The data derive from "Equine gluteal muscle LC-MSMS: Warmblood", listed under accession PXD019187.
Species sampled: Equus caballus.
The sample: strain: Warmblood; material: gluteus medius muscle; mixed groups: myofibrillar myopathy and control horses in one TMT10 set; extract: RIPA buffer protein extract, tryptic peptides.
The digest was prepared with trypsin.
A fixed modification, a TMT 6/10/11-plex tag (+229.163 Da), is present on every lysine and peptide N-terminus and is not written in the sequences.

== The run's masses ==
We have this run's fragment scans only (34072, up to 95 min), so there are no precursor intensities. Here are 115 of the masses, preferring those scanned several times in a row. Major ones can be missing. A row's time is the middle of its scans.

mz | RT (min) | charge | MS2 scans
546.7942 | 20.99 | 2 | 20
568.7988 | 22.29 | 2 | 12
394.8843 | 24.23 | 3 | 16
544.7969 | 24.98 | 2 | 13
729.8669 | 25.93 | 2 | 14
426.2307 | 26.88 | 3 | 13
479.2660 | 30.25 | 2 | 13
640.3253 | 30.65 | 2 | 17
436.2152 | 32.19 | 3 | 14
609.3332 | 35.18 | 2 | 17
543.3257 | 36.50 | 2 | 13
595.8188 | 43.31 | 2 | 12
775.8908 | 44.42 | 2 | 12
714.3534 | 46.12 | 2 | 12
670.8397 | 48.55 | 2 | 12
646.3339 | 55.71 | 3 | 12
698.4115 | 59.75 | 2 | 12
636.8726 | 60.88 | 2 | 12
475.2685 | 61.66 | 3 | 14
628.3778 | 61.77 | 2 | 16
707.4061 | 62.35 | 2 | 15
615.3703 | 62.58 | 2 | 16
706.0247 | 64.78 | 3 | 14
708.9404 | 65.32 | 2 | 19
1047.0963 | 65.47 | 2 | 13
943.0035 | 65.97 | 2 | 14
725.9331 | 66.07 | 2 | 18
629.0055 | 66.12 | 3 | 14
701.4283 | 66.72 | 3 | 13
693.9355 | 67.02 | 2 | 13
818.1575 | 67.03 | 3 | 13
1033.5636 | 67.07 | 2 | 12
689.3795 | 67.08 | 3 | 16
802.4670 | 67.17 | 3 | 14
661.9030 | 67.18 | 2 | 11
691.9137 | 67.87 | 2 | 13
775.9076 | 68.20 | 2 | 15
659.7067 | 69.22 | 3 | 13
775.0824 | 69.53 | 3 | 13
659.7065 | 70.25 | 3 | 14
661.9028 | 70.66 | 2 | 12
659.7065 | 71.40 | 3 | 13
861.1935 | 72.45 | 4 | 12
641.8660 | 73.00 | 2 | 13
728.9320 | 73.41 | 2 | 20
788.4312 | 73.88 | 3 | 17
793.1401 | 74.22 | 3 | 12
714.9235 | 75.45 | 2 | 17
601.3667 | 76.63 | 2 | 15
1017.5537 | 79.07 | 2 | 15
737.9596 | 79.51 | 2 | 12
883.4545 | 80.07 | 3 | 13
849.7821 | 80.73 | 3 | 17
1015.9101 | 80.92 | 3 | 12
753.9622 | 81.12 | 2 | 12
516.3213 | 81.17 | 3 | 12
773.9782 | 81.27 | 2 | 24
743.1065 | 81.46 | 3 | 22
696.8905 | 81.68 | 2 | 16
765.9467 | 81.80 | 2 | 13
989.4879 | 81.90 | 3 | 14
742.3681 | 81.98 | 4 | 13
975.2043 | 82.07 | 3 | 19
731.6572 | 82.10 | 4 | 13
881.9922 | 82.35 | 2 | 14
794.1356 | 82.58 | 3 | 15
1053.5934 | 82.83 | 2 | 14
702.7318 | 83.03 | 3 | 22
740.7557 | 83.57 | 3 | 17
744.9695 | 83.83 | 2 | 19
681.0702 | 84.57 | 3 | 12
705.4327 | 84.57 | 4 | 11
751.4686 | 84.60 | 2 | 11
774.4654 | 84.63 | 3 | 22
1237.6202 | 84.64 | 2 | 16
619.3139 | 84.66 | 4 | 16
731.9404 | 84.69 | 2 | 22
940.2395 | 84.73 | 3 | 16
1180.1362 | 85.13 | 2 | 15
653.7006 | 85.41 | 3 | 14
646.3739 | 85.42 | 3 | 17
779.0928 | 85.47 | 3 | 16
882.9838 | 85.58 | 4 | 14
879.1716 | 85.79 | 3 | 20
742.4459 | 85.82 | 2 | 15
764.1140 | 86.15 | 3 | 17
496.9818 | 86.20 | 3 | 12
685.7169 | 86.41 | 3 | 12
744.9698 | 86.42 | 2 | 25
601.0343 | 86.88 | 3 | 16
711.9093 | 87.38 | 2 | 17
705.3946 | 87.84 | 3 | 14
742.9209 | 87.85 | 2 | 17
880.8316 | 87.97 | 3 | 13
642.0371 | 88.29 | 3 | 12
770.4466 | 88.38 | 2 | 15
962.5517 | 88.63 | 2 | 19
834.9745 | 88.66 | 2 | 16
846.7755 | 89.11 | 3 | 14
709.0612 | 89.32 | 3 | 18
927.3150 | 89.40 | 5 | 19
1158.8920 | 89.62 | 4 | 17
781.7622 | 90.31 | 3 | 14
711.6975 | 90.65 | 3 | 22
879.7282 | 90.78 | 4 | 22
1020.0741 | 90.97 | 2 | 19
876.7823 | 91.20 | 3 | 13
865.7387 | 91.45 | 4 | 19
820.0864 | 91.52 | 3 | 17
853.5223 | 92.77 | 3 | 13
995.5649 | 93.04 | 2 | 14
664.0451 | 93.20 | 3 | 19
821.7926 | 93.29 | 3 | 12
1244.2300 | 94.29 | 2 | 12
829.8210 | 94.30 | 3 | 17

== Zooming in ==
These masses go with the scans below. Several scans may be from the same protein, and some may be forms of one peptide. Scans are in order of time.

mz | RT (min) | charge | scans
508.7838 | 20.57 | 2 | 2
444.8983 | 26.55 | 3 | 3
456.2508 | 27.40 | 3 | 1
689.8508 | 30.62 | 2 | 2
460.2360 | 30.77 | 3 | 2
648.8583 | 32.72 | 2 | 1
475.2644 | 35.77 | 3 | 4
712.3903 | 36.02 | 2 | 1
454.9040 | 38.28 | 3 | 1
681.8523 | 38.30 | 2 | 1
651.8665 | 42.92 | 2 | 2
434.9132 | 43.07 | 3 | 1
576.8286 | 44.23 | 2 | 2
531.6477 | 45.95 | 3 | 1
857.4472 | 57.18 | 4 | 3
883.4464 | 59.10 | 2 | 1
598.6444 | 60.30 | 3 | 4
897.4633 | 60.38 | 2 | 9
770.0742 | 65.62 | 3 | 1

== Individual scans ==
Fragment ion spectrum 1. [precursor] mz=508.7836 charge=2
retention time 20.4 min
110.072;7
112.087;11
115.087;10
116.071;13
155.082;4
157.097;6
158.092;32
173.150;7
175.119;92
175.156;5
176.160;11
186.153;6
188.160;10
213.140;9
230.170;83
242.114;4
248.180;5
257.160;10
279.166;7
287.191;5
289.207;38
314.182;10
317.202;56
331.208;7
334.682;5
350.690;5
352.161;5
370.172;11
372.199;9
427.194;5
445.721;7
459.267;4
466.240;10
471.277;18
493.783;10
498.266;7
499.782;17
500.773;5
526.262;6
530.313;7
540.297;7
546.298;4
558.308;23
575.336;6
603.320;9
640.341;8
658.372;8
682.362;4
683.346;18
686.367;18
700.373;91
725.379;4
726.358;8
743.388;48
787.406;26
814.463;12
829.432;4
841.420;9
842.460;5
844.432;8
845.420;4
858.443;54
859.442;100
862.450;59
Leading candidate: SPGSQGVR
Conf.: 0.99
Next best: none found
Source protein: NADH dehydrogenase [ubiquinone] 1 alpha subcomplex subunit 2 (LOC111772123, A0A3Q2H4Z9)
Marked peaks: y1 +R = 175.119; y3 +GV = 331.208; y4 +Q = 459.267; y5 +S = 546.298; y6 +G = 603.320; y7 +P = 700.373; y7^2+ = 350.690; b1 +S = 317.202; b3 +PG = 471.277; b4 +S = 558.308; b5 +Q = 686.367; b6 +G = 743.388; b7 +V = 842.460; y1-NH3 = 158.092; y2-NH3 = 257.160; y3-NH3 = 314.182; y7-H2O = 682.362; y7-NH3 = 683.346; b4-H2O = 540.297; b6-H2O = 725.379; b6-NH3 = 726.358; a1 = 289.207; a4 = 530.313; a5 = 658.372; a7 = 814.463; parent-H2O^2+ = 499.782; internal-PG = 155.082; internal-GV = 157.097; internal-PGS = 242.114; internal-PGSQ = 370.172; internal-PGSQG = 427.194; internal-PGSQGV = 526.262; imm(R-NH3) = 112.087; cleaved tag = 230.170

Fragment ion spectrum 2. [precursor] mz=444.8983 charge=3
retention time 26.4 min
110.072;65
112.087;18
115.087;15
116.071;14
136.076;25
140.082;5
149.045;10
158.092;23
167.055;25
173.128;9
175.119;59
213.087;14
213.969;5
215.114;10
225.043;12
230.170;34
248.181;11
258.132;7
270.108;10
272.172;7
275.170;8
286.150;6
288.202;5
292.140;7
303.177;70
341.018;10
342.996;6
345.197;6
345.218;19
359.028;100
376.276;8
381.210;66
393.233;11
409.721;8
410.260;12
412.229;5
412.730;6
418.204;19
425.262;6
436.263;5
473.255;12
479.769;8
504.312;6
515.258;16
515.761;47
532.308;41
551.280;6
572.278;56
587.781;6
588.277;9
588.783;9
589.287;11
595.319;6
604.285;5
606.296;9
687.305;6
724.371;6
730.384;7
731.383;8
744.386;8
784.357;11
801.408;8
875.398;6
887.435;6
Leading candidate: YRPDGPDAGR
Conf.: 0.99
Next best: none found
Source protein: Immunoglobulin-like and fibronectin type III domain-containing protein 1 (A0A3Q2HDI2)
Marked peaks: y1 +R = 175.119; y3 +AG = 303.177; y4 +D = 418.204; y5 +P = 515.258; y5^2+ = 258.132; y6 +G = 572.278; y7 +D = 687.305; y8 +P = 784.357; b1 +Y = 393.233; b2^2+ +R = 275.170; b4^2+ +PD = 381.210; b5^2+ +G = 409.721; b7^2+ +PD = 515.761; b8^2+ +A = 551.280; y1-NH3 = 158.092; y2-NH3 = 215.114; y3-NH3 = 286.150; b2-NH3 = 532.308; b4-NH3 = 744.386; b5-NH3 = 801.408; internal-PD = 213.087; internal-PDG = 270.108; imm(R-NH3) = 112.087; imm(Y) = 136.076; cleaved tag = 230.170

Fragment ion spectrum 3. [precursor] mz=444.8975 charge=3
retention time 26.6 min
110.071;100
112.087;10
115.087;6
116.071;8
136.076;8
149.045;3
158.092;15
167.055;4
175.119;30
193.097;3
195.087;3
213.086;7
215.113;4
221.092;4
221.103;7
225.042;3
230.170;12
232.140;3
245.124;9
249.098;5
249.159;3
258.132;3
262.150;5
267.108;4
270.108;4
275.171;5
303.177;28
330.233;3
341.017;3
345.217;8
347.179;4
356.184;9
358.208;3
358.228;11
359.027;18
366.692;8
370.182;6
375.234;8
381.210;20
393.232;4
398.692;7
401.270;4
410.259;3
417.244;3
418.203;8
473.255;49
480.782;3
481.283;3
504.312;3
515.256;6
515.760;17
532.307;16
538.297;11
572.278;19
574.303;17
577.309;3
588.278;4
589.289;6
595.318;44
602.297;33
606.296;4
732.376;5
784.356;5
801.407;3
The same precursor as scan 2 and at about the same time. Shared peaks include that scan's b7^2+, y1, y3, y4, y5, y5^2+, y6 and y8.
Leading candidate: YRPDGPDAGR
Conf.: 0.99
Next best: none found
Source protein: Immunoglobulin-like and fibronectin type III domain-containing protein 1 (A0A3Q2HDI2)
Marked peaks: y1 +R = 175.119; y2 +G = 232.140; y3 +A = 303.177; y4 +D = 418.203; y5 +P = 515.256; y5^2+ = 258.132; y6 +G = 572.278; y8 +PD = 784.356; b1 +Y = 393.232; b2^2+ +R = 275.171; b4^2+ +PD = 381.210; b7^2+ +GPD = 515.760; y1-NH3 = 158.092; y2-NH3 = 215.113; b2-NH3 = 532.307; b5-NH3 = 801.407; internal-PDG = 270.108; imm(R-NH3) = 112.087; imm(Y) = 136.076; cleaved tag = 230.170
Another precursor seems to contribute: QDEHGYISR, 3+, precursor 445.23. Ions: y2 = 262.150; y3 = 375.234; b2 = 473.255; y4 = 538.297; y5 = 595.318; b3 = 602.297; y6 = 732.376

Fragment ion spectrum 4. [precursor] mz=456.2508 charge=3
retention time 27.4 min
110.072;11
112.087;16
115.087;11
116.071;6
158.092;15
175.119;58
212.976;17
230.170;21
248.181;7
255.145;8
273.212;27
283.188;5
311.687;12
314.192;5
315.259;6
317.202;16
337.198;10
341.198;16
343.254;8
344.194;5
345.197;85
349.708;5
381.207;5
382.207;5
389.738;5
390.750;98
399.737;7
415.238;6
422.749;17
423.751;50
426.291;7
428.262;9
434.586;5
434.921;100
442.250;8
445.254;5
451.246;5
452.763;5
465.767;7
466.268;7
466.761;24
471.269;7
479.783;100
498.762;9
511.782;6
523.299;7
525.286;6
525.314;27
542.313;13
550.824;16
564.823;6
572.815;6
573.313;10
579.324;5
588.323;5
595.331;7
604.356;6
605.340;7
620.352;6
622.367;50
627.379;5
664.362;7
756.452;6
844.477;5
Leading candidate: DPM[Oxidation]RPPGPVR
Conf.: 0.99
Next best: none found
Source protein: Immunoglobulin-like and fibronectin type III domain-containing protein 1 (A0A3Q2HDI2)
Marked peaks: y1 +R = 175.119; y4 +GPV = 428.262; y5 +P = 525.314; y6 +P = 622.367; y6^2+ = 311.687; y7^2+ +R = 389.738; y9^2+ +PM[Oxidation] = 511.782; b1 +D = 345.197; b2 +P = 442.250; b7^2+ = 498.762; y1-NH3 = 158.092; y6-NH3 = 605.340; y9-CH4SO^2+ = 479.783; b3-CH4SO = 525.286; a1 = 317.202; parent-CH4SO^3+ = 434.921; imm(R-NH3) = 112.087; cleaved tag = 230.170

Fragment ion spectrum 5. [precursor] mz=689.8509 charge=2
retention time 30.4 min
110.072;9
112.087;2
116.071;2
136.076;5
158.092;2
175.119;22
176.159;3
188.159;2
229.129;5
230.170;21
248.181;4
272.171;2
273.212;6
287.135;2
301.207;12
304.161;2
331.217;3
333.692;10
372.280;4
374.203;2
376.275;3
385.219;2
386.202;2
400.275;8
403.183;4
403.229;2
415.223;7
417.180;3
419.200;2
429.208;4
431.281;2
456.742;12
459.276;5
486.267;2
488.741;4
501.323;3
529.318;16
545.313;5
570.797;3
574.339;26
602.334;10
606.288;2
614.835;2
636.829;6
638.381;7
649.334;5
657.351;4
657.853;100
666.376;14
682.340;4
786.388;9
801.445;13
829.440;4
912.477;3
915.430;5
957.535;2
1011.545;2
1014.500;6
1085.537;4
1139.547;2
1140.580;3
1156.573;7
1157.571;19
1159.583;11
Leading candidate: AVEHYM[Oxidation]VER
Conf.: 0.99
Next best: none found
Source protein: Immunoglobulin-like and fibronectin type III domain-containing protein 1 (A0A3Q2HDI2)
Marked peaks: y1 +R = 175.119; y2 +E = 304.161; y3 +V = 403.229; b1 +A = 301.207; b2 +V = 400.275; b3 +E = 529.318; b4 +H = 666.376; b4^2+ = 333.692; b5 +Y = 829.440; b5^2+ = 415.223; b6^2+ +M[Oxidation] = 488.741; y1-NH3 = 158.092; y2-NH3 = 287.135; y3-H2O = 385.219; y3-NH3 = 386.202; y4-CH4SO = 486.267; y5-CH4SO = 649.334; y6-CH4SO = 786.388; y6-NH3^2+ = 417.180; y7-CH4SO = 915.430; y8-CH4SO = 1014.500; b6-CH4SO = 912.477; b7-CH4SO = 1011.545; b8-CH4SO = 1140.580; a1 = 273.212; a2 = 372.280; a3 = 501.323; a4 = 638.381; a5 = 801.445; parent-CH4SO^2+ = 657.853; imm(H) = 110.072; imm(R-NH3) = 112.087; imm(Y) = 136.076; cleaved tag = 230.170

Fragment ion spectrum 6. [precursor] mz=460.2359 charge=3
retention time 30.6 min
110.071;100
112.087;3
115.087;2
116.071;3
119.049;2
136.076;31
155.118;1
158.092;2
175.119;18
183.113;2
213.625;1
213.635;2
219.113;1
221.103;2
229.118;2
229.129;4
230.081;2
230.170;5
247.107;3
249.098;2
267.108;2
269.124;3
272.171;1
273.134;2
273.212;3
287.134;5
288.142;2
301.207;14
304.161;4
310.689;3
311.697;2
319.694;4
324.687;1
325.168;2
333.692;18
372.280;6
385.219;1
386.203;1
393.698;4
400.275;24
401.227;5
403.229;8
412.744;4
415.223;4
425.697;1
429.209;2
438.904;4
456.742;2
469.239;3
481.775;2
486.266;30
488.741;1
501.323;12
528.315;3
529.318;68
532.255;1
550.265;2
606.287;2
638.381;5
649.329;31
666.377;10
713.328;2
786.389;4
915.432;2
Same neutral mass as scan 5, in a different charge state and at about the same time. Shared peaks include scan 5's b3, b4, b4^2+, b5^2+, b6^2+, y1, y2 and y3.
Leading candidate: AVEHYM[Oxidation]VER
Conf.: 0.99
Next best: none found
Source protein: Immunoglobulin-like and fibronectin type III domain-containing protein 1 (A0A3Q2HDI2)
Marked peaks: y1 +R = 175.119; y2 +E = 304.161; y3 +V = 403.229; y4 +M[Oxidation] = 550.265; y5 +Y = 713.328; y6^2+ +H = 425.697; b1 +A = 301.207; b2 +V = 400.275; b3 +E = 529.318; b4 +H = 666.377; b4^2+ = 333.692; b5^2+ +Y = 415.223; b6^2+ +M[Oxidation] = 488.741; y1-NH3 = 158.092; y2-NH3 = 287.134; y3-H2O = 385.219; y3-NH3 = 386.203; y4-CH4SO = 486.266; y4-H2O = 532.255; y5-CH4SO = 649.329; y6-CH4SO = 786.389; y6-CH4SO^2+ = 393.698; y7-CH4SO = 915.432; b4-H2O^2+ = 324.687; a1 = 273.212; a2 = 372.280; a3 = 501.323; a4 = 638.381; parent-CH4SO^3+ = 438.904; internal-VE = 229.118; internal-EH-H2O = 249.098; internal-EH = 267.108; imm(H) = 110.071; imm(R-NH3) = 112.087; imm(Y) = 136.076; cleaved tag = 230.170

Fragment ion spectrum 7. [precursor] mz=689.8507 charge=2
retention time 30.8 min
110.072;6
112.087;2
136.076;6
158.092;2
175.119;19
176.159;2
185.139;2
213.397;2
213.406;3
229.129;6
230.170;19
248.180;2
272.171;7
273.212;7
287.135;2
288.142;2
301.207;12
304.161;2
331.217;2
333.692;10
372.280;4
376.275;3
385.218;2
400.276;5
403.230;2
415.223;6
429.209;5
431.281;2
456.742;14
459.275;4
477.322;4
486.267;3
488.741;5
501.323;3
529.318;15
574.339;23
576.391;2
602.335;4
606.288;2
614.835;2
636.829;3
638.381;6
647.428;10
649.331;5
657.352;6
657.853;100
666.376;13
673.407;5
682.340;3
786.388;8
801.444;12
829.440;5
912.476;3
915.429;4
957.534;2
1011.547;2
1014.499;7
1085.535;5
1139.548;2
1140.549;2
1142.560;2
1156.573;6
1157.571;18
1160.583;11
Same precursor as scan 5 and at about the same time. Shared peaks include scan 5's b4, b4^2+, b5, b5^2+, b6^2+, y1, y2 and y3.
Leading candidate: AVEHYM[Oxidation]VER
Conf.: 0.99
Next best: none found
Source protein: Immunoglobulin-like and fibronectin type III domain-containing protein 1 (A0A3Q2HDI2)
Marked peaks: y1 +R = 175.119; y2 +E = 304.161; y3 +V = 403.230; b1 +A = 301.207; b2 +V = 400.276; b3 +E = 529.318; b4 +H = 666.376; b4^2+ = 333.692; b5 +Y = 829.440; b5^2+ = 415.223; b6^2+ +M[Oxidation] = 488.741; y1-NH3 = 158.092; y2-NH3 = 287.135; y3-H2O = 385.218; y4-CH4SO = 486.267; y5-CH4SO = 649.331; y6-CH4SO = 786.388; y7-CH4SO = 915.429; y8-CH4SO = 1014.499; b6-CH4SO = 912.476; b7-CH4SO = 1011.547; a1 = 273.212; a2 = 372.280; a3 = 501.323; a4 = 638.381; a5 = 801.444; parent-CH4SO^2+ = 657.853; imm(H) = 110.072; imm(R-NH3) = 112.087; imm(Y) = 136.076; cleaved tag = 230.170

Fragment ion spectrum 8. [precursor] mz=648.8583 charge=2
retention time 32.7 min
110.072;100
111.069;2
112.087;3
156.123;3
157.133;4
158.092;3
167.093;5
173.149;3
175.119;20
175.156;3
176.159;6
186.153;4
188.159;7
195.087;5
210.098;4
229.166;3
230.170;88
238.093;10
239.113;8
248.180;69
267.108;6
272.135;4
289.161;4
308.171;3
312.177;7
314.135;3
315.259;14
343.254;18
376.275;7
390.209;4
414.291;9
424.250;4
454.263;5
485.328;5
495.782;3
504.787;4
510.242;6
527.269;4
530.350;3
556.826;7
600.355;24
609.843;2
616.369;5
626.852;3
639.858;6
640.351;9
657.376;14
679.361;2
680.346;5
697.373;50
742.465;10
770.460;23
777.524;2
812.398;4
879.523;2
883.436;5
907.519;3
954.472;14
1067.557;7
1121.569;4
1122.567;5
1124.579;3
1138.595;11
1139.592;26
Leading candidate: LAADGLHTNR
Conf.: 0.99
Next best: none found
Source protein: Immunoglobulin-like and fibronectin type III domain-containing protein 1 (A0A3Q2HDI2)
Marked peaks: y1 +R = 175.119; y2 +N = 289.161; y3 +T = 390.209; y4 +H = 527.269; y5 +L = 640.351; y6 +G = 697.373; y7 +D = 812.398; y8 +A = 883.436; y9 +A = 954.472; b1 +L = 343.254; b2 +A = 414.291; b3 +A = 485.328; b4 +D = 600.355; b5 +G = 657.376; b6 +L = 770.460; b7 +H = 907.519; b7^2+ = 454.263; b8^2+ +T = 504.787; y1-NH3 = 158.092; y2-NH3 = 272.135; y4-NH3 = 510.242; y6-H2O = 679.361; y6-NH3 = 680.346; b8-H2O^2+ = 495.782; a1 = 315.259; a6 = 742.465; a7 = 879.523; parent-H2O^2+ = 639.858; internal-HT = 239.113; internal-GLH = 308.171; imm(H) = 110.072; imm(R-NH3) = 112.087; cleaved tag = 230.170

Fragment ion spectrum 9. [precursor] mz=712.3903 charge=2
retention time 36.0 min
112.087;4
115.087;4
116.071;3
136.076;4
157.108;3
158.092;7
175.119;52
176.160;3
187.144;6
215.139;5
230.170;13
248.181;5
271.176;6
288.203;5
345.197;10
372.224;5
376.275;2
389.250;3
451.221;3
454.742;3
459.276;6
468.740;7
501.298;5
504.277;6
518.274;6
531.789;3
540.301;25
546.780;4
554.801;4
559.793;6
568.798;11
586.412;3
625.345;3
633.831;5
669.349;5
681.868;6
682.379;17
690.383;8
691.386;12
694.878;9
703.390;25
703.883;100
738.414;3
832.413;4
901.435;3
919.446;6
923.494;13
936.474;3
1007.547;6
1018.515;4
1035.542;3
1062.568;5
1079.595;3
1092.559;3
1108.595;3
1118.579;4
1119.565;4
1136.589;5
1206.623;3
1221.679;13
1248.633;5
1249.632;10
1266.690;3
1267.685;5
Leading candidate: DRGQYSVTLR
Conf.: 0.99
Next best: none found
Source protein: Immunoglobulin-like and fibronectin type III domain-containing protein 1 (A0A3Q2HDI2)
Marked peaks: y1 +R = 175.119; y2 +L = 288.203; y3 +T = 389.250; y6 +YSV = 738.414; y8 +GQ = 923.494; y9 +R = 1079.595; y9^2+ = 540.301; b1 +D = 345.197; b2 +R = 501.298; b6 = 936.474; b6^2+ = 468.740; b7 +V = 1035.542; b7^2+ = 518.274; b8 +T = 1136.589; b8^2+ = 568.798; b9^2+ +L = 625.345; y1-H2O = 157.108; y1-NH3 = 158.092; y2-NH3 = 271.176; y3-NH3 = 372.224; y9-NH3 = 1062.568; y9-NH3^2+ = 531.789; b4-NH3 = 669.349; b5-NH3 = 832.413; b6-NH3 = 919.446; b7-NH3 = 1018.515; b8-H2O = 1118.579; b8-NH3 = 1119.565; b8-H2O^2+ = 559.793; a7 = 1007.547; a8 = 1108.595; parent-H2O^2+ = 703.390; parent-NH3^2+ = 703.883; internal-TL-CO = 187.144; internal-TL = 215.139; internal-YSVT = 451.221; imm(R-NH3) = 112.087; imm(Y) = 136.076; cleaved tag = 230.170

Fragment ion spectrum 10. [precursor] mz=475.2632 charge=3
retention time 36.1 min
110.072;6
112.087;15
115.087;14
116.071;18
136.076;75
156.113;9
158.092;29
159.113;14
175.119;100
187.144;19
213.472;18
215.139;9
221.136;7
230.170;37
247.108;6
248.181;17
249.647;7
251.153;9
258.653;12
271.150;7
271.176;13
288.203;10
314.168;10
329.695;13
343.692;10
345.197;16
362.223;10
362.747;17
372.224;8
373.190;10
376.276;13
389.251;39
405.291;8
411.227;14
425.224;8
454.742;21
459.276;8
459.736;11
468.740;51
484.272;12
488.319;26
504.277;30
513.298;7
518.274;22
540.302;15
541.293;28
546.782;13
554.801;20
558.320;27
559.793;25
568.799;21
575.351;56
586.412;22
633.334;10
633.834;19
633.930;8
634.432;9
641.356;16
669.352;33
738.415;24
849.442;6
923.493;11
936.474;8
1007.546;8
Same neutral mass as scan 9, at another charge and at about the same time. The peaks in common include scan 9's b7^2+, b8^2+, y1, y2, y3, y6, y8 and y9^2+.
Leading candidate: DRGQYSVTLR
Conf.: 0.99
Next best: none found
Source protein: Immunoglobulin-like and fibronectin type III domain-containing protein 1 (A0A3Q2HDI2)
Marked peaks: y1 +R = 175.119; y2 +L = 288.203; y3 +T = 389.251; y4 +V = 488.319; y5 +S = 575.351; y6 +Y = 738.415; y8 +GQ = 923.493; y9^2+ +R = 540.302; b1 +D = 345.197; b2^2+ +R = 251.153; b3 +G = 558.320; b4^2+ +Q = 343.692; b5 +Y = 849.442; b5^2+ = 425.224; b6 +S = 936.474; b6^2+ = 468.740; b7^2+ +V = 518.274; b8^2+ +T = 568.799; y1-NH3 = 158.092; y2-NH3 = 271.176; y3-NH3 = 372.224; b2-NH3 = 484.272; b3-NH3 = 541.293; b3-NH3^2+ = 271.150; b4-NH3 = 669.352; b6-H2O^2+ = 459.736; b8-H2O^2+ = 559.793; internal-TL-CO = 187.144; internal-TL = 215.139; imm(R-NH3) = 112.087; imm(Y) = 136.076; cleaved tag = 230.170

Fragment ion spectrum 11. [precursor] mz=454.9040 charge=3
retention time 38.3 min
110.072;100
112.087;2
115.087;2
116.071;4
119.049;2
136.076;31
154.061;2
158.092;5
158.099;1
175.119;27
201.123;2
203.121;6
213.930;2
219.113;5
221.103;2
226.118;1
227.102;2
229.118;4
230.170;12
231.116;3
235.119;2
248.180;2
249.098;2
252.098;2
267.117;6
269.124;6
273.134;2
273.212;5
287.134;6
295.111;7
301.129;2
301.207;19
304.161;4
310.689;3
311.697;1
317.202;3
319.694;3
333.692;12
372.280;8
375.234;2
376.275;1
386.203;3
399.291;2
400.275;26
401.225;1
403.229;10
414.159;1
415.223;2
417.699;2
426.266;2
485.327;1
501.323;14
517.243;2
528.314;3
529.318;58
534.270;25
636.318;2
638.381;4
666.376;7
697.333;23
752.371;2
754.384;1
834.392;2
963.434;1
Relative to scan 6, the neutral mass is about 16.00 Da lighter. Recurring here: scan 6's b2, b3, b4, b4^2+, b5^2+, y1, y2 and y3. Moved by the same mass, divided by the ion's charge: that scan's y4 to 534.270, y5 to 697.333, y6^2+ to 417.699.
Leading candidate: AVEHYMVER
Conf.: 0.99
Next best: none found
Source protein: Immunoglobulin-like and fibronectin type III domain-containing protein 1 (A0A3Q2HDI2)
Marked peaks: y1 +R = 175.119; y2 +E = 304.161; y3 +V = 403.229; y4 +M = 534.270; y5 +Y = 697.333; y6 +H = 834.392; y6^2+ = 417.699; y7 +E = 963.434; b1 +A = 301.207; b2 +V = 400.275; b3 +E = 529.318; b4 +H = 666.376; b4^2+ = 333.692; b5^2+ +Y = 415.223; y1-NH3 = 158.092; y2-NH3 = 287.134; y3-NH3 = 386.203; y4-NH3 = 517.243; a1 = 273.212; a2 = 372.280; a3 = 501.323; a4 = 638.381; internal-VE-CO = 201.123; internal-MV-CO = 203.121; internal-VE = 229.118; internal-MV = 231.116; internal-YM-CO = 267.117; internal-HY-CO = 273.134; internal-YM = 295.111; internal-HY = 301.129; imm(H) = 110.072; imm(R-NH3) = 112.087; imm(Y) = 136.076; cleaved tag = 230.170

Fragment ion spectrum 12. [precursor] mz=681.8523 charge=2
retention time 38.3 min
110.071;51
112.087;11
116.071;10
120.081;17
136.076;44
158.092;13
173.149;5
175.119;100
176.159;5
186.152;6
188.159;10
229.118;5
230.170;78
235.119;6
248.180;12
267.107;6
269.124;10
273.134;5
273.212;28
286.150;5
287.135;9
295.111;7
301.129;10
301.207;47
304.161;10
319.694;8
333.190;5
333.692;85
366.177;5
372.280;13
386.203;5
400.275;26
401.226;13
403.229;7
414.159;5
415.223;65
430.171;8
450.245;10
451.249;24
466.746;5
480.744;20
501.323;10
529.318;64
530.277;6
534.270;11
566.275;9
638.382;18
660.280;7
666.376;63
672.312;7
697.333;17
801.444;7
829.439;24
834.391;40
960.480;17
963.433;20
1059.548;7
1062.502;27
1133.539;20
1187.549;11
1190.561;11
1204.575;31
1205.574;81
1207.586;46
The same neutral mass as scan 11, in a different charge state and at about the same time. Shared peaks include scan 11's b5^2+, y1, y2, y3, y4, y5, y6 and y7.
Leading candidate: AVEHYMVER
Conf.: 0.99
Next best: none found
Source protein: Immunoglobulin-like and fibronectin type III domain-containing protein 1 (A0A3Q2HDI2)
Marked peaks: y1 +R = 175.119; y2 +E = 304.161; y3 +V = 403.229; y4 +M = 534.270; y5 +Y = 697.333; y6 +H = 834.391; y7 +E = 963.433; y8 +V = 1062.502; b1 +A = 301.207; b2 +V = 400.275; b3 +E = 529.318; b4 +H = 666.376; b4^2+ = 333.692; b5 +Y = 829.439; b5^2+ = 415.223; b6 +M = 960.480; b6^2+ = 480.744; b7 +V = 1059.548; b7^2+ = 530.277; y1-NH3 = 158.092; y2-H2O = 286.150; y2-NH3 = 287.135; y3-NH3 = 386.203; a1 = 273.212; a2 = 372.280; a3 = 501.323; a4 = 638.382; a5 = 801.444; internal-VE = 229.118; internal-EH = 267.107; internal-HY-CO = 273.134; internal-YM = 295.111; internal-HY = 301.129; internal-VEH = 366.177; internal-EHY = 430.171; imm(H) = 110.071; imm(R-NH3) = 112.087; imm(Y) = 136.076; cleaved tag = 230.170

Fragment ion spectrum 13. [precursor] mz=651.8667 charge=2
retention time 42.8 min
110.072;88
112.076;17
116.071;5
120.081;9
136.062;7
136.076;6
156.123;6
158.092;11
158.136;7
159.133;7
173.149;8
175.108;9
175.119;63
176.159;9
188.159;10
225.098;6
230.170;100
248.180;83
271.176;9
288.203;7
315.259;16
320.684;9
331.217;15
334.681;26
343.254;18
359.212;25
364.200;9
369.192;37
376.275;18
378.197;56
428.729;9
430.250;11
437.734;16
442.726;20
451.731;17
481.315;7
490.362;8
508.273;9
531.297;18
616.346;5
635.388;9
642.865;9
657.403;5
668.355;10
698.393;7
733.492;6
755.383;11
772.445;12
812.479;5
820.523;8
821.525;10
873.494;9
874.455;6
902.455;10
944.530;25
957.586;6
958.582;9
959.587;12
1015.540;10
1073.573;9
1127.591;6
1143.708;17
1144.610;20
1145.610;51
Leading candidate: EATHSFLLR
Conf.: 0.99
Next best: none found
Source protein: Immunoglobulin-like and fibronectin type III domain-containing protein 1 (A0A3Q2HDI2)
Marked peaks: y1 +R = 175.119; y2 +L = 288.203; y5 +SFL = 635.388; y6 +H = 772.445; y7 +T = 873.494; y8 +A = 944.530; b1 +E = 359.212; b2 +A = 430.250; b3 +T = 531.297; b4 +H = 668.355; b4^2+ = 334.681; b5 +S = 755.383; b5^2+ = 378.197; b6 +F = 902.455; b6^2+ = 451.731; b7 +L = 1015.540; b7^2+ = 508.273; y1-NH3 = 158.092; y2-NH3 = 271.176; b5-H2O^2+ = 369.192; b6-H2O^2+ = 442.726; a1 = 331.217; a6 = 874.455; parent-H2O^2+ = 642.865; internal-HS = 225.098; imm(H) = 110.072; imm(F) = 120.081; cleaved tag = 230.170

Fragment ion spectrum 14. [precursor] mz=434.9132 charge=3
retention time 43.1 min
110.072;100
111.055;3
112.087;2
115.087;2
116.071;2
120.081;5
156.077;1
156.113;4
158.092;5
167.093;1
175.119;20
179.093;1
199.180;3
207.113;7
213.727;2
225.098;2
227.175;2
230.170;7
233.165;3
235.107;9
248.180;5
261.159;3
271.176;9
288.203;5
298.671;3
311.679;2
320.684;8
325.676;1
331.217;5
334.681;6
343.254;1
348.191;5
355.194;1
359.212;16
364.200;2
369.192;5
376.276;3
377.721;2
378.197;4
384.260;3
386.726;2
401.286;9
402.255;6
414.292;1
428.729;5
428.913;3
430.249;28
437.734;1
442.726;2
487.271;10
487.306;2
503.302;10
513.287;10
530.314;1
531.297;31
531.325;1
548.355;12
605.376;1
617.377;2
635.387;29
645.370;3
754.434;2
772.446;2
Same neutral mass as scan 13, in a different charge state and at about the same time. Shared peaks include scan 13's b2, b3, b4^2+, b5^2+, y1, y2, y5 and y6.
Leading candidate: EATHSFLLR
Conf.: 0.99
Next best: none found
Source protein: Immunoglobulin-like and fibronectin type III domain-containing protein 1 (A0A3Q2HDI2)
Marked peaks: y1 +R = 175.119; y2 +L = 288.203; y3 +L = 401.286; y4 +F = 548.355; y5 +S = 635.387; y6 +H = 772.446; y6^2+ = 386.726; b1 +E = 359.212; b2 +A = 430.249; b3 +T = 531.297; b4^2+ +H = 334.681; b5^2+ +S = 378.197; y1-NH3 = 158.092; y2-NH3 = 271.176; y3-NH3 = 384.260; y4-NH3 = 531.325; y5-H2O = 617.377; y6-H2O = 754.434; y6-H2O^2+ = 377.721; b3-H2O = 513.287; b4-H2O^2+ = 325.676; b5-H2O^2+ = 369.192; b6-H2O^2+ = 442.726; a1 = 331.217; a2 = 402.255; a3 = 503.302; parent-H2O^3+ = 428.913; internal-LL-CO = 199.180; internal-SF-CO = 207.113; internal-HS = 225.098; internal-LL = 227.175; internal-FL-CO = 233.165; internal-SF = 235.107; internal-FL = 261.159; internal-SFL = 348.191; imm(H) = 110.072; imm(R-NH3) = 112.087; imm(F) = 120.081; cleaved tag = 230.170

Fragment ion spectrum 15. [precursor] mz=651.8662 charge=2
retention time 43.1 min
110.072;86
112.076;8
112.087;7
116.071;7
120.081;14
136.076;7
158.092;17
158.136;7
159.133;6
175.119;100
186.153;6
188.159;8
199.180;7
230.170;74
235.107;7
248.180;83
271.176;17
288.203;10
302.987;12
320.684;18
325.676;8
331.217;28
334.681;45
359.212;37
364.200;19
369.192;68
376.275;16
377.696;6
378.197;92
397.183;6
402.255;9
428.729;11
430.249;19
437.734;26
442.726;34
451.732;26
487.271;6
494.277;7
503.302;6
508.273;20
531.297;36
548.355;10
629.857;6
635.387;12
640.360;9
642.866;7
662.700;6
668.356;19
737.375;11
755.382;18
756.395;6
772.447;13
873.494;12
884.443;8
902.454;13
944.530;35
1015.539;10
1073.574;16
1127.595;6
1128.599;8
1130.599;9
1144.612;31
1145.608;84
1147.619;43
The same neutral mass as scan 14, at another charge and at about the same time. Shared peaks include that scan's b3, b4^2+, b5^2+, y1, y2, y4, y5 and y6.
Leading candidate: EATHSFLLR
Conf.: 0.99
Next best: none found
Source protein: Immunoglobulin-like and fibronectin type III domain-containing protein 1 (A0A3Q2HDI2)
Marked peaks: y1 +R = 175.119; y2 +L = 288.203; y4 +FL = 548.355; y5 +S = 635.387; y6 +H = 772.447; y7 +T = 873.494; y8 +A = 944.530; b1 +E = 359.212; b2 +A = 430.249; b3 +T = 531.297; b4 +H = 668.356; b4^2+ = 334.681; b5 +S = 755.382; b5^2+ = 378.197; b6 +F = 902.454; b6^2+ = 451.732; b7 +L = 1015.539; b7^2+ = 508.273; y1-NH3 = 158.092; y2-NH3 = 271.176; b4-H2O^2+ = 325.676; b5-H2O = 737.375; b5-H2O^2+ = 369.192; b6-H2O = 884.443; b6-H2O^2+ = 442.726; a1 = 331.217; a2 = 402.255; a3 = 503.302; a4 = 640.360; parent-H2O^2+ = 642.866; internal-SF = 235.107; internal-ATHS = 397.183; imm(H) = 110.072; imm(R-NH3) = 112.087; imm(F) = 120.081; cleaved tag = 230.170

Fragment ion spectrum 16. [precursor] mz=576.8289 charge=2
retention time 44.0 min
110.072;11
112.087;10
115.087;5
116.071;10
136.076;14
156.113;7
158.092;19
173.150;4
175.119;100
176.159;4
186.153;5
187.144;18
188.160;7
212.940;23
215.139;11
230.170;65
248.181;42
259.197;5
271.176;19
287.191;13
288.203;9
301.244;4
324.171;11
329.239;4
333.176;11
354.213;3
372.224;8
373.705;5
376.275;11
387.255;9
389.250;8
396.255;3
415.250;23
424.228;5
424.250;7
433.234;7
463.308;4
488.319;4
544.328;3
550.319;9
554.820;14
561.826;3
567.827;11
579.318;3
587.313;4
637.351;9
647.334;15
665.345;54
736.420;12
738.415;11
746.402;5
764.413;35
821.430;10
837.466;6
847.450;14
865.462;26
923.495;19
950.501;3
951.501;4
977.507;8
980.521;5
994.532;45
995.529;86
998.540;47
Against scan 9, the neutral mass is about 271.12 Da lighter. The peaks in common include that scan's y1, y2, y3 and y6. Shifted by that mass: that scan's b6 to 665.345 (b4 here), b7 to 764.413 (b5 here), b8 to 865.462 (b6 here).
Leading candidate: GQYSVTLR
Conf.: 0.99
Next best: none found
Source protein: Immunoglobulin-like and fibronectin type III domain-containing protein 1 (A0A3Q2HDI2)
Marked peaks: y1 +R = 175.119; y2 +L = 288.203; y3 +T = 389.250; y4 +V = 488.319; y6 +YS = 738.415; b1 +G = 287.191; b2 +Q = 415.250; b4 +YS = 665.345; b5 +V = 764.413; b6 +T = 865.462; y1-NH3 = 158.092; y2-NH3 = 271.176; y3-NH3 = 372.224; b4-H2O = 647.334; b5-H2O = 746.402; b6-H2O = 847.450; a1 = 259.197; a2 = 387.255; a3 = 550.319; a4 = 637.351; a5 = 736.420; a6 = 837.466; parent-H2O^2+ = 567.827; internal-TL-CO = 187.144; internal-TL = 215.139; imm(R-NH3) = 112.087; imm(Y) = 136.076; cleaved tag = 230.170

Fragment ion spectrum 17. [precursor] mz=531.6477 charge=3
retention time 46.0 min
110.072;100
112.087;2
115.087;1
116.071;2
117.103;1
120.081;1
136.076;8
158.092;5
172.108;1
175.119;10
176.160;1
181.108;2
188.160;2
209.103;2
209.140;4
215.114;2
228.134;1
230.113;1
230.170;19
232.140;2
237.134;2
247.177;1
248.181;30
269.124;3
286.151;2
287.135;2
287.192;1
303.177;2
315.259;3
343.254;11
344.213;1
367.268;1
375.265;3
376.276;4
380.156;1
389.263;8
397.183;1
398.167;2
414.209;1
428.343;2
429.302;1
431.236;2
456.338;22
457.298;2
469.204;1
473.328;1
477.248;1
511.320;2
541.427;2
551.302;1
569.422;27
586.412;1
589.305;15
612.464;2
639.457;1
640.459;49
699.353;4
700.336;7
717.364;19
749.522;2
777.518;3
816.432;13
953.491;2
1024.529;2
Leading candidate: LLIAHVQGTQAGR
Conf.: 0.99
Next best: none found
Source protein: Immunoglobulin-like and fibronectin type III domain-containing protein 1 (A0A3Q2HDI2)
Marked peaks: y1 +R = 175.119; y2 +G = 232.140; y3 +A = 303.177; y4 +Q = 431.236; y6 +GT = 589.305; y7 +Q = 717.364; y8 +V = 816.432; y9 +H = 953.491; y9^2+ = 477.248; y10 +A = 1024.529; b1 +L = 343.254; b2 +L = 456.338; b3 +I = 569.422; b4 +A = 640.459; b5 +H = 777.518; b5^2+ = 389.263; y1-NH3 = 158.092; y2-NH3 = 215.114; y3-NH3 = 286.151; y4-NH3 = 414.209; y7-H2O = 699.353; y7-NH3 = 700.336; a1 = 315.259; a2 = 428.343; a3 = 541.427; a4 = 612.464; a5 = 749.522; internal-AH-CO = 181.108; internal-AH = 209.103; internal-HV-CO = 209.140; internal-VQ = 228.134; internal-TQ = 230.113; internal-HV = 237.134; internal-QGT-H2O = 269.124; internal-QGT = 287.135; imm(H) = 110.072; imm(R-NH3) = 112.087; cleaved tag = 230.170

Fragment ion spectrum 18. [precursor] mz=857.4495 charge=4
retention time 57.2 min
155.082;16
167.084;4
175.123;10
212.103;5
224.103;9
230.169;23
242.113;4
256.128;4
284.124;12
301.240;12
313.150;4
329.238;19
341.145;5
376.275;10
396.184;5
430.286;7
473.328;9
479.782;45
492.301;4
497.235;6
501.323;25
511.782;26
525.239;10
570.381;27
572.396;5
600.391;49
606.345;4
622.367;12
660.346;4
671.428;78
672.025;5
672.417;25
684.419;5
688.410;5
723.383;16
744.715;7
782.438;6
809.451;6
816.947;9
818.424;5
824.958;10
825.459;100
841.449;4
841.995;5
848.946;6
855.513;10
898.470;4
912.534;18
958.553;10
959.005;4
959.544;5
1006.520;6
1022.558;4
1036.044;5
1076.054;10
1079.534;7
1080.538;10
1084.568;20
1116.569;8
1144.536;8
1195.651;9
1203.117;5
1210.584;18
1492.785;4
Leading candidate: VTAVAPSGPGEPGPPSDAVFARDPM[Oxidation]RPPGPVR
Conf.: 0.90
Next best: none found
Source protein: Immunoglobulin-like and fibronectin type III domain-containing protein 1 (A0A3Q2HDI2)
Marked peaks: y6 = 622.367; y9 +PM[Oxidation]R = 1022.558; y9^2+ = 511.782; y15^2+ = 841.449; y21^2+ = 1116.569; y21^3+ = 744.715; b1 +V = 329.238; b2 +T = 430.286; b3 +A = 501.323; b4 +V = 600.391; b5 +A = 671.428; b7 +PS = 855.513; b8 +G = 912.534; b11 +PGE = 1195.651; b23^2+ = 1203.117; y9-CH4SO = 958.553; y9-CH4SO^2+ = 479.782; y15-CH4SO^2+ = 809.451; y21-CH4SO^2+ = 1084.568; a1 = 301.240; a3 = 473.328; a4 = 572.396; internal-GPG = 212.103; internal-PSG-H2O = 224.103; internal-PSG = 242.113; internal-APS = 256.128; internal-PGE = 284.124; internal-APSG = 313.150; internal-GPGE = 341.145; internal-PSGPG = 396.184; cleaved tag = 230.169

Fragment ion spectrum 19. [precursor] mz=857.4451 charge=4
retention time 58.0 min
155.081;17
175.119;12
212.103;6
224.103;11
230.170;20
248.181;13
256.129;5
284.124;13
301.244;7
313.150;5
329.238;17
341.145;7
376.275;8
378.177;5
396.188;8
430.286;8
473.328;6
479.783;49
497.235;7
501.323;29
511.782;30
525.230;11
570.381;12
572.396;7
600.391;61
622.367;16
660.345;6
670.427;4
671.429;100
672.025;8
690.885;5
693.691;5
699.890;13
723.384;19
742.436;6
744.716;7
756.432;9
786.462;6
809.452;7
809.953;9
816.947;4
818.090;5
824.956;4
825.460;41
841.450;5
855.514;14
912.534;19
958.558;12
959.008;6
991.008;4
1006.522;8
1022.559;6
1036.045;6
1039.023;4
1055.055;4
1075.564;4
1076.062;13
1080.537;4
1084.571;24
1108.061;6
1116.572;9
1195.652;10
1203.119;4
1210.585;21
The same precursor as scan 18. The peaks in common include scan 18's b11, b23^2+, y6, y9, y9^2+, y15^2+, y21^2+ and y21^3+.
Leading candidate: VTAVAPSGPGEPGPPSDAVFARDPM[Oxidation]RPPGPVR
Conf.: 0.90
Next best: none found
Source protein: Immunoglobulin-like and fibronectin type III domain-containing protein 1 (A0A3Q2HDI2)
Marked peaks: y1 +R = 175.119; y6 = 622.367; y9 +PM[Oxidation]R = 1022.559; y9^2+ = 511.782; y15^2+ = 841.450; y18^2+ +PSD = 991.008; y21^2+ +PGP = 1116.572; y21^3+ = 744.716; b1 +V = 329.238; b2 +T = 430.286; b3 +A = 501.323; b4 +V = 600.391; b5 +A = 671.429; b7 +PS = 855.514; b8 +G = 912.534; b11 +PGE = 1195.652; b23^2+ = 1203.119; y9-CH4SO = 958.558; y9-CH4SO^2+ = 479.783; y15-CH4SO^2+ = 809.452; y18-CH4SO^2+ = 959.008; y21-CH4SO^2+ = 1084.571; y21-NH3^2+ = 1108.061; a1 = 301.244; a3 = 473.328; a4 = 572.396; internal-GP = 155.081; internal-GPG = 212.103; internal-APS = 256.129; internal-PGE = 284.124; internal-APSG = 313.150; internal-GPGE = 341.145; internal-PSGPG = 396.188; internal-PSGPGE = 525.230; cleaved tag = 230.170; y15-CH4SO^2+ 13C = 809.953

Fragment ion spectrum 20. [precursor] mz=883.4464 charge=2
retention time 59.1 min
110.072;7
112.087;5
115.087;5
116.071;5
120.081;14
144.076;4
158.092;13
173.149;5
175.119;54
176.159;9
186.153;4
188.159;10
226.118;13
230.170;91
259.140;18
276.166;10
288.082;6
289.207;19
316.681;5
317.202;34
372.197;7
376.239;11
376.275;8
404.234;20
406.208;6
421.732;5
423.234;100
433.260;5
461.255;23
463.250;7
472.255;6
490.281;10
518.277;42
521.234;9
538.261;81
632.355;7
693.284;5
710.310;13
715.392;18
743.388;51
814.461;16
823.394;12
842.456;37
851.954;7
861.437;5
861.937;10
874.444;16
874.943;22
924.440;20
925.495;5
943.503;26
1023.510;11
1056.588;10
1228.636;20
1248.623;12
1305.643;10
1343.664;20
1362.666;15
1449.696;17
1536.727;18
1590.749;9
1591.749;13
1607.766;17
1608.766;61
Leading candidate: SSGGPQVTLGDDFTR
Conf.: 0.99
Next best: none found
Source protein: Immunoglobulin-like and fibronectin type III domain-containing protein 1 (A0A3Q2HDI2)
Marked peaks: y1 +R = 175.119; y2 +T = 276.166; y3 +F = 423.234; y4 +D = 538.261; y6 +GD = 710.310; y7 +L = 823.394; y8 +T = 924.440; y9 +V = 1023.510; y11 +PQ = 1248.623; y12 +G = 1305.643; y13 +G = 1362.666; y14 +S = 1449.696; b1 +S = 317.202; b2 +S = 404.234; b3 +G = 461.255; b4 +G = 518.277; b6 +PQ = 743.388; b7 +V = 842.456; b8 +T = 943.503; b9 +L = 1056.588; b11 +GD = 1228.636; b12 +D = 1343.664; y1-NH3 = 158.092; y2-NH3 = 259.140; y3-NH3 = 406.208; y4-NH3 = 521.234; y6-NH3 = 693.284; b8-H2O = 925.495; a1 = 289.207; a2 = 376.239; a3 = 433.260; a4 = 490.281; a6 = 715.392; a7 = 814.461; parent-H2O^2+ = 874.444; parent-NH3^2+ = 874.943; internal-PQ = 226.118; internal-GDD = 288.082; imm(R-NH3) = 112.087; imm(F) = 120.081; cleaved tag = 230.170

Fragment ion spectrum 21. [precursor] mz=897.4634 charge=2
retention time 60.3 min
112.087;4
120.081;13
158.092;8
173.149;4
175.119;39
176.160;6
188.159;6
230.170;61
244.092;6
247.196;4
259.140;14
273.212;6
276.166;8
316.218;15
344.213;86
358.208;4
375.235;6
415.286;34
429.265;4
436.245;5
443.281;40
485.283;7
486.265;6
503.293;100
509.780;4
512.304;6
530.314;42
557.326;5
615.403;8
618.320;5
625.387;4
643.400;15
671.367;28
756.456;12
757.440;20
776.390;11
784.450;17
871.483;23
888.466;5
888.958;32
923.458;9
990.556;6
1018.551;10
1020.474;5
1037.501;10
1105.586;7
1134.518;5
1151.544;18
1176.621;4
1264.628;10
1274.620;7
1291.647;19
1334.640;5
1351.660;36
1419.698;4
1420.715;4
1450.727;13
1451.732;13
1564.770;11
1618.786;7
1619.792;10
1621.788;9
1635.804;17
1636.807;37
Leading candidate: NVSLNNFSADQVTR
Conf.: 0.99
Next best: none found
Source protein: NADH dehydrogenase [ubiquinone] 1 alpha subcomplex subunit 2 (LOC111772123, A0A3Q2H4Z9)
Marked peaks: y1 +R = 175.119; y2 +T = 276.166; y3 +V = 375.235; y4 +Q = 503.293; y5 +D = 618.320; y7 +SA = 776.390; y8 +F = 923.458; y9 +N = 1037.501; y10 +N = 1151.544; y11 +L = 1264.628; y12 +S = 1351.660; y13 +V = 1450.727; b1 +N = 344.213; b2 +V = 443.281; b3 +S = 530.314; b4 +L = 643.400; b5 +N = 757.440; b6 +N = 871.483; b7 +F = 1018.551; b8 +S = 1105.586; b9 +A = 1176.621; b10 +D = 1291.647; b11 +Q = 1419.698; y1-NH3 = 158.092; y2-NH3 = 259.140; y3-NH3 = 358.208; y4-H2O = 485.283; y4-NH3 = 486.265; y9-NH3 = 1020.474; y10-NH3 = 1134.518; y12-NH3 = 1334.640; b3-H2O = 512.304; b4-H2O = 625.387; b10-NH3 = 1274.620; a1 = 316.218; a2 = 415.286; a4 = 615.403; a7 = 990.556; parent-H2O^2+ = 888.466; parent-NH3^2+ = 888.958; internal-DQ = 244.092; imm(R-NH3) = 112.087; imm(F) = 120.081; cleaved tag = 230.170; y13 13C = 1451.732

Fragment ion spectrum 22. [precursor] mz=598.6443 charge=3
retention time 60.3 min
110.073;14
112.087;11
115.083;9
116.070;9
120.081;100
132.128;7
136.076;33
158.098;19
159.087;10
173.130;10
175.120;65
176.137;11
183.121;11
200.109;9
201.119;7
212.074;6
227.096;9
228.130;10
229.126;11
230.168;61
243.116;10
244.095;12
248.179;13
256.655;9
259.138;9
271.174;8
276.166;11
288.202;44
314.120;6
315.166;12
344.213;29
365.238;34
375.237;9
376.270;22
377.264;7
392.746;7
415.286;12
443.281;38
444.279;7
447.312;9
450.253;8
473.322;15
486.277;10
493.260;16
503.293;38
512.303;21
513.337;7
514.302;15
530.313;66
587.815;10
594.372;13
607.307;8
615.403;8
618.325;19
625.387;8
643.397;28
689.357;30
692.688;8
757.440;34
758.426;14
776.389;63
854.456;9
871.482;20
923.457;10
The same neutral mass as scan 21, at another charge and at about the same time. The peaks in common include that scan's b6, y1, y2, y3, y4, y5, y7 and y8.
Leading candidate: NVSLNNFSADQVTR
Conf.: 0.99
Next best: none found
Source protein: NADH dehydrogenase [ubiquinone] 1 alpha subcomplex subunit 2 (LOC111772123, A0A3Q2H4Z9)
Marked peaks: y1 +R = 175.120; y2 +T = 276.166; y3 +V = 375.237; y4 +Q = 503.293; y5 +D = 618.325; y6 +A = 689.357; y7 +S = 776.389; y8 +F = 923.457; b1 +N = 344.213; b2 +V = 443.281; b3 +S = 530.313; b4 +L = 643.397; b5 +N = 757.440; b6 +N = 871.482; y2-NH3 = 259.138; b3-H2O = 512.303; b4-H2O = 625.387; b6-NH3 = 854.456; a2 = 415.286; a4 = 615.403; internal-SLN = 315.166; imm(R-NH3) = 112.087; imm(F) = 120.081; cleaved tag = 230.168

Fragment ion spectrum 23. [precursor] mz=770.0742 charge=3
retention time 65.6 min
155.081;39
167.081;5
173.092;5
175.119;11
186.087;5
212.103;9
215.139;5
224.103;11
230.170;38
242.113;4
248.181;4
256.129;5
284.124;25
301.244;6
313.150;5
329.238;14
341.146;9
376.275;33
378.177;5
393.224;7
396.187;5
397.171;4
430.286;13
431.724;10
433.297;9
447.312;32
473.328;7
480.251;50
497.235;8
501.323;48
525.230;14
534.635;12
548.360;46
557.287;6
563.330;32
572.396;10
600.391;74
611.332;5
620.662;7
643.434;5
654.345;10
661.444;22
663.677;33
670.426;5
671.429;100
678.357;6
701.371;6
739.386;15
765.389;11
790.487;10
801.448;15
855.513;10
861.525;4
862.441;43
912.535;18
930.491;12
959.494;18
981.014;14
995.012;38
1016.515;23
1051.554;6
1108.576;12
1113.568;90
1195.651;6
Relative to scan 19, the neutral mass is about 1118.55 Da lighter. Recurring here: scan 19's b2, b3, b4, b5, b7, b8, b11 and y1. Moved by the same mass, divided by the ion's charge: scan 19's y18^2+ to 431.724 (y8^2+ here), y21^2+ to 557.287 (y11^2+ here).
Leading candidate: VTAVAPSGPGEPGPPSDAVFAR
Conf.: 0.99
Next best: none found
Source protein: Immunoglobulin-like and fibronectin type III domain-containing protein 1 (A0A3Q2HDI2)
Marked peaks: y1 +R = 175.119; y3 +FA = 393.224; y5 +AV = 563.330; y6 +D = 678.357; y7 +S = 765.389; y8 +P = 862.441; y8^2+ = 431.724; y9 +P = 959.494; y9^2+ = 480.251; y10 +G = 1016.515; y11 +P = 1113.568; y11^2+ = 557.287; b1 +V = 329.238; b2 +T = 430.286; b3 +A = 501.323; b4 +V = 600.391; b5 +A = 671.429; b7 +PS = 855.513; b8 +G = 912.535; b11 +PGE = 1195.651; a1 = 301.244; a3 = 473.328; a4 = 572.396; a5 = 643.434; internal-GP = 155.081; internal-TA = 173.092; internal-GPG = 212.103; internal-PSG-H2O = 224.103; internal-PSG = 242.113; internal-APS = 256.129; internal-PGE = 284.124; internal-APSG = 313.150; internal-GPGE = 341.146; internal-PSGPG = 396.187; internal-PPSD = 397.171; internal-PSGPGE = 525.230; cleaved tag = 230.170
Another precursor seems to contribute: IKEATERAEDEEEINAELTAK, 4+, precursor 769.92. Ions: y1 = 376.275; y2 = 447.312; y3 = 548.360; y4 = 661.444; y5 = 790.487; y6 = 861.525

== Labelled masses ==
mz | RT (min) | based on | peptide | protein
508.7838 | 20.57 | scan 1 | SPGSQGVR | NADH dehydrogenase [ubiquinone] 1 alpha subcomplex subunit 2 (A0A3Q2H4Z9)
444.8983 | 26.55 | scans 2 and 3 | YRPDGPDAGR | Immunoglobulin-like and fibronectin type III domain-containing protein 1 (A0A3Q2HDI2)
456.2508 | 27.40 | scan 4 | DPM[Oxidation]RPPGPVR | Immunoglobulin-like and fibronectin type III domain-containing protein 1 (A0A3Q2HDI2)
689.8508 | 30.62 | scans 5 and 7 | AVEHYM[Oxidation]VER | Immunoglobulin-like and fibronectin type III domain-containing protein 1 (A0A3Q2HDI2)
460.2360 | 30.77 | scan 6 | AVEHYM[Oxidation]VER | Immunoglobulin-like and fibronectin type III domain-containing protein 1 (A0A3Q2HDI2)
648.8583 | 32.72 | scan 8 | LAADGLHTNR | Immunoglobulin-like and fibronectin type III domain-containing protein 1 (A0A3Q2HDI2)
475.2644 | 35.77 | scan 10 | DRGQYSVTLR | Immunoglobulin-like and fibronectin type III domain-containing protein 1 (A0A3Q2HDI2)
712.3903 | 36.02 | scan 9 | DRGQYSVTLR | Immunoglobulin-like and fibronectin type III domain-containing protein 1 (A0A3Q2HDI2)
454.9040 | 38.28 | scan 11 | AVEHYMVER | Immunoglobulin-like and fibronectin type III domain-containing protein 1 (A0A3Q2HDI2)
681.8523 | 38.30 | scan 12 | AVEHYMVER | Immunoglobulin-like and fibronectin type III domain-containing protein 1 (A0A3Q2HDI2)
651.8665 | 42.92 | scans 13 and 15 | EATHSFLLR | Immunoglobulin-like and fibronectin type III domain-containing protein 1 (A0A3Q2HDI2)
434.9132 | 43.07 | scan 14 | EATHSFLLR | Immunoglobulin-like and fibronectin type III domain-containing protein 1 (A0A3Q2HDI2)
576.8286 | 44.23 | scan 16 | GQYSVTLR | Immunoglobulin-like and fibronectin type III domain-containing protein 1 (A0A3Q2HDI2)
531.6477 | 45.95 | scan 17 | LLIAHVQGTQAGR | Immunoglobulin-like and fibronectin type III domain-containing protein 1 (A0A3Q2HDI2)
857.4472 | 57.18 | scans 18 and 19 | VTAVAPSGPGEPGPPSDAVFARDPM[Oxidation]RPPGPVR | Immunoglobulin-like and fibronectin type III domain-containing protein 1 (A0A3Q2HDI2)
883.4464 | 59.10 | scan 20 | SSGGPQVTLGDDFTR | Immunoglobulin-like and fibronectin type III domain-containing protein 1 (A0A3Q2HDI2)
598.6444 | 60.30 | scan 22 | NVSLNNFSADQVTR | NADH dehydrogenase [ubiquinone] 1 alpha subcomplex subunit 2 (A0A3Q2H4Z9)
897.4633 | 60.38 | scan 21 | NVSLNNFSADQVTR | NADH dehydrogenase [ubiquinone] 1 alpha subcomplex subunit 2 (A0A3Q2H4Z9)
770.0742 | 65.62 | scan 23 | VTAVAPSGPGEPGPPSDAVFAR | Immunoglobulin-like and fibronectin type III domain-containing protein 1 (A0A3Q2HDI2)

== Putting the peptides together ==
- Scans 1, 21 and 22: 2 peptides of NADH dehydrogenase [ubiquinone] 1 alpha subcomplex subunit 2 (LOC111772123, A0A3Q2H4Z9). These scans cover residues 70-77 and 119-132 of its 142 residues.
- Scans 2, 3, 4, 5, 6, 7, 8, 9, 10, 11, 12, 13, 14, 15, 16, 17, 18, 19, 20 and 23: 11 peptides of Immunoglobulin-like and fibronectin type III domain-containing protein 1 (A0A3Q2HDI2). These scans cover residues 1831-1840, 1906-1918, 1987-2001, 2011-2020, 2069-2077, 2212-2243, 2422-2430 and 2483-2492 of its 2645 residues.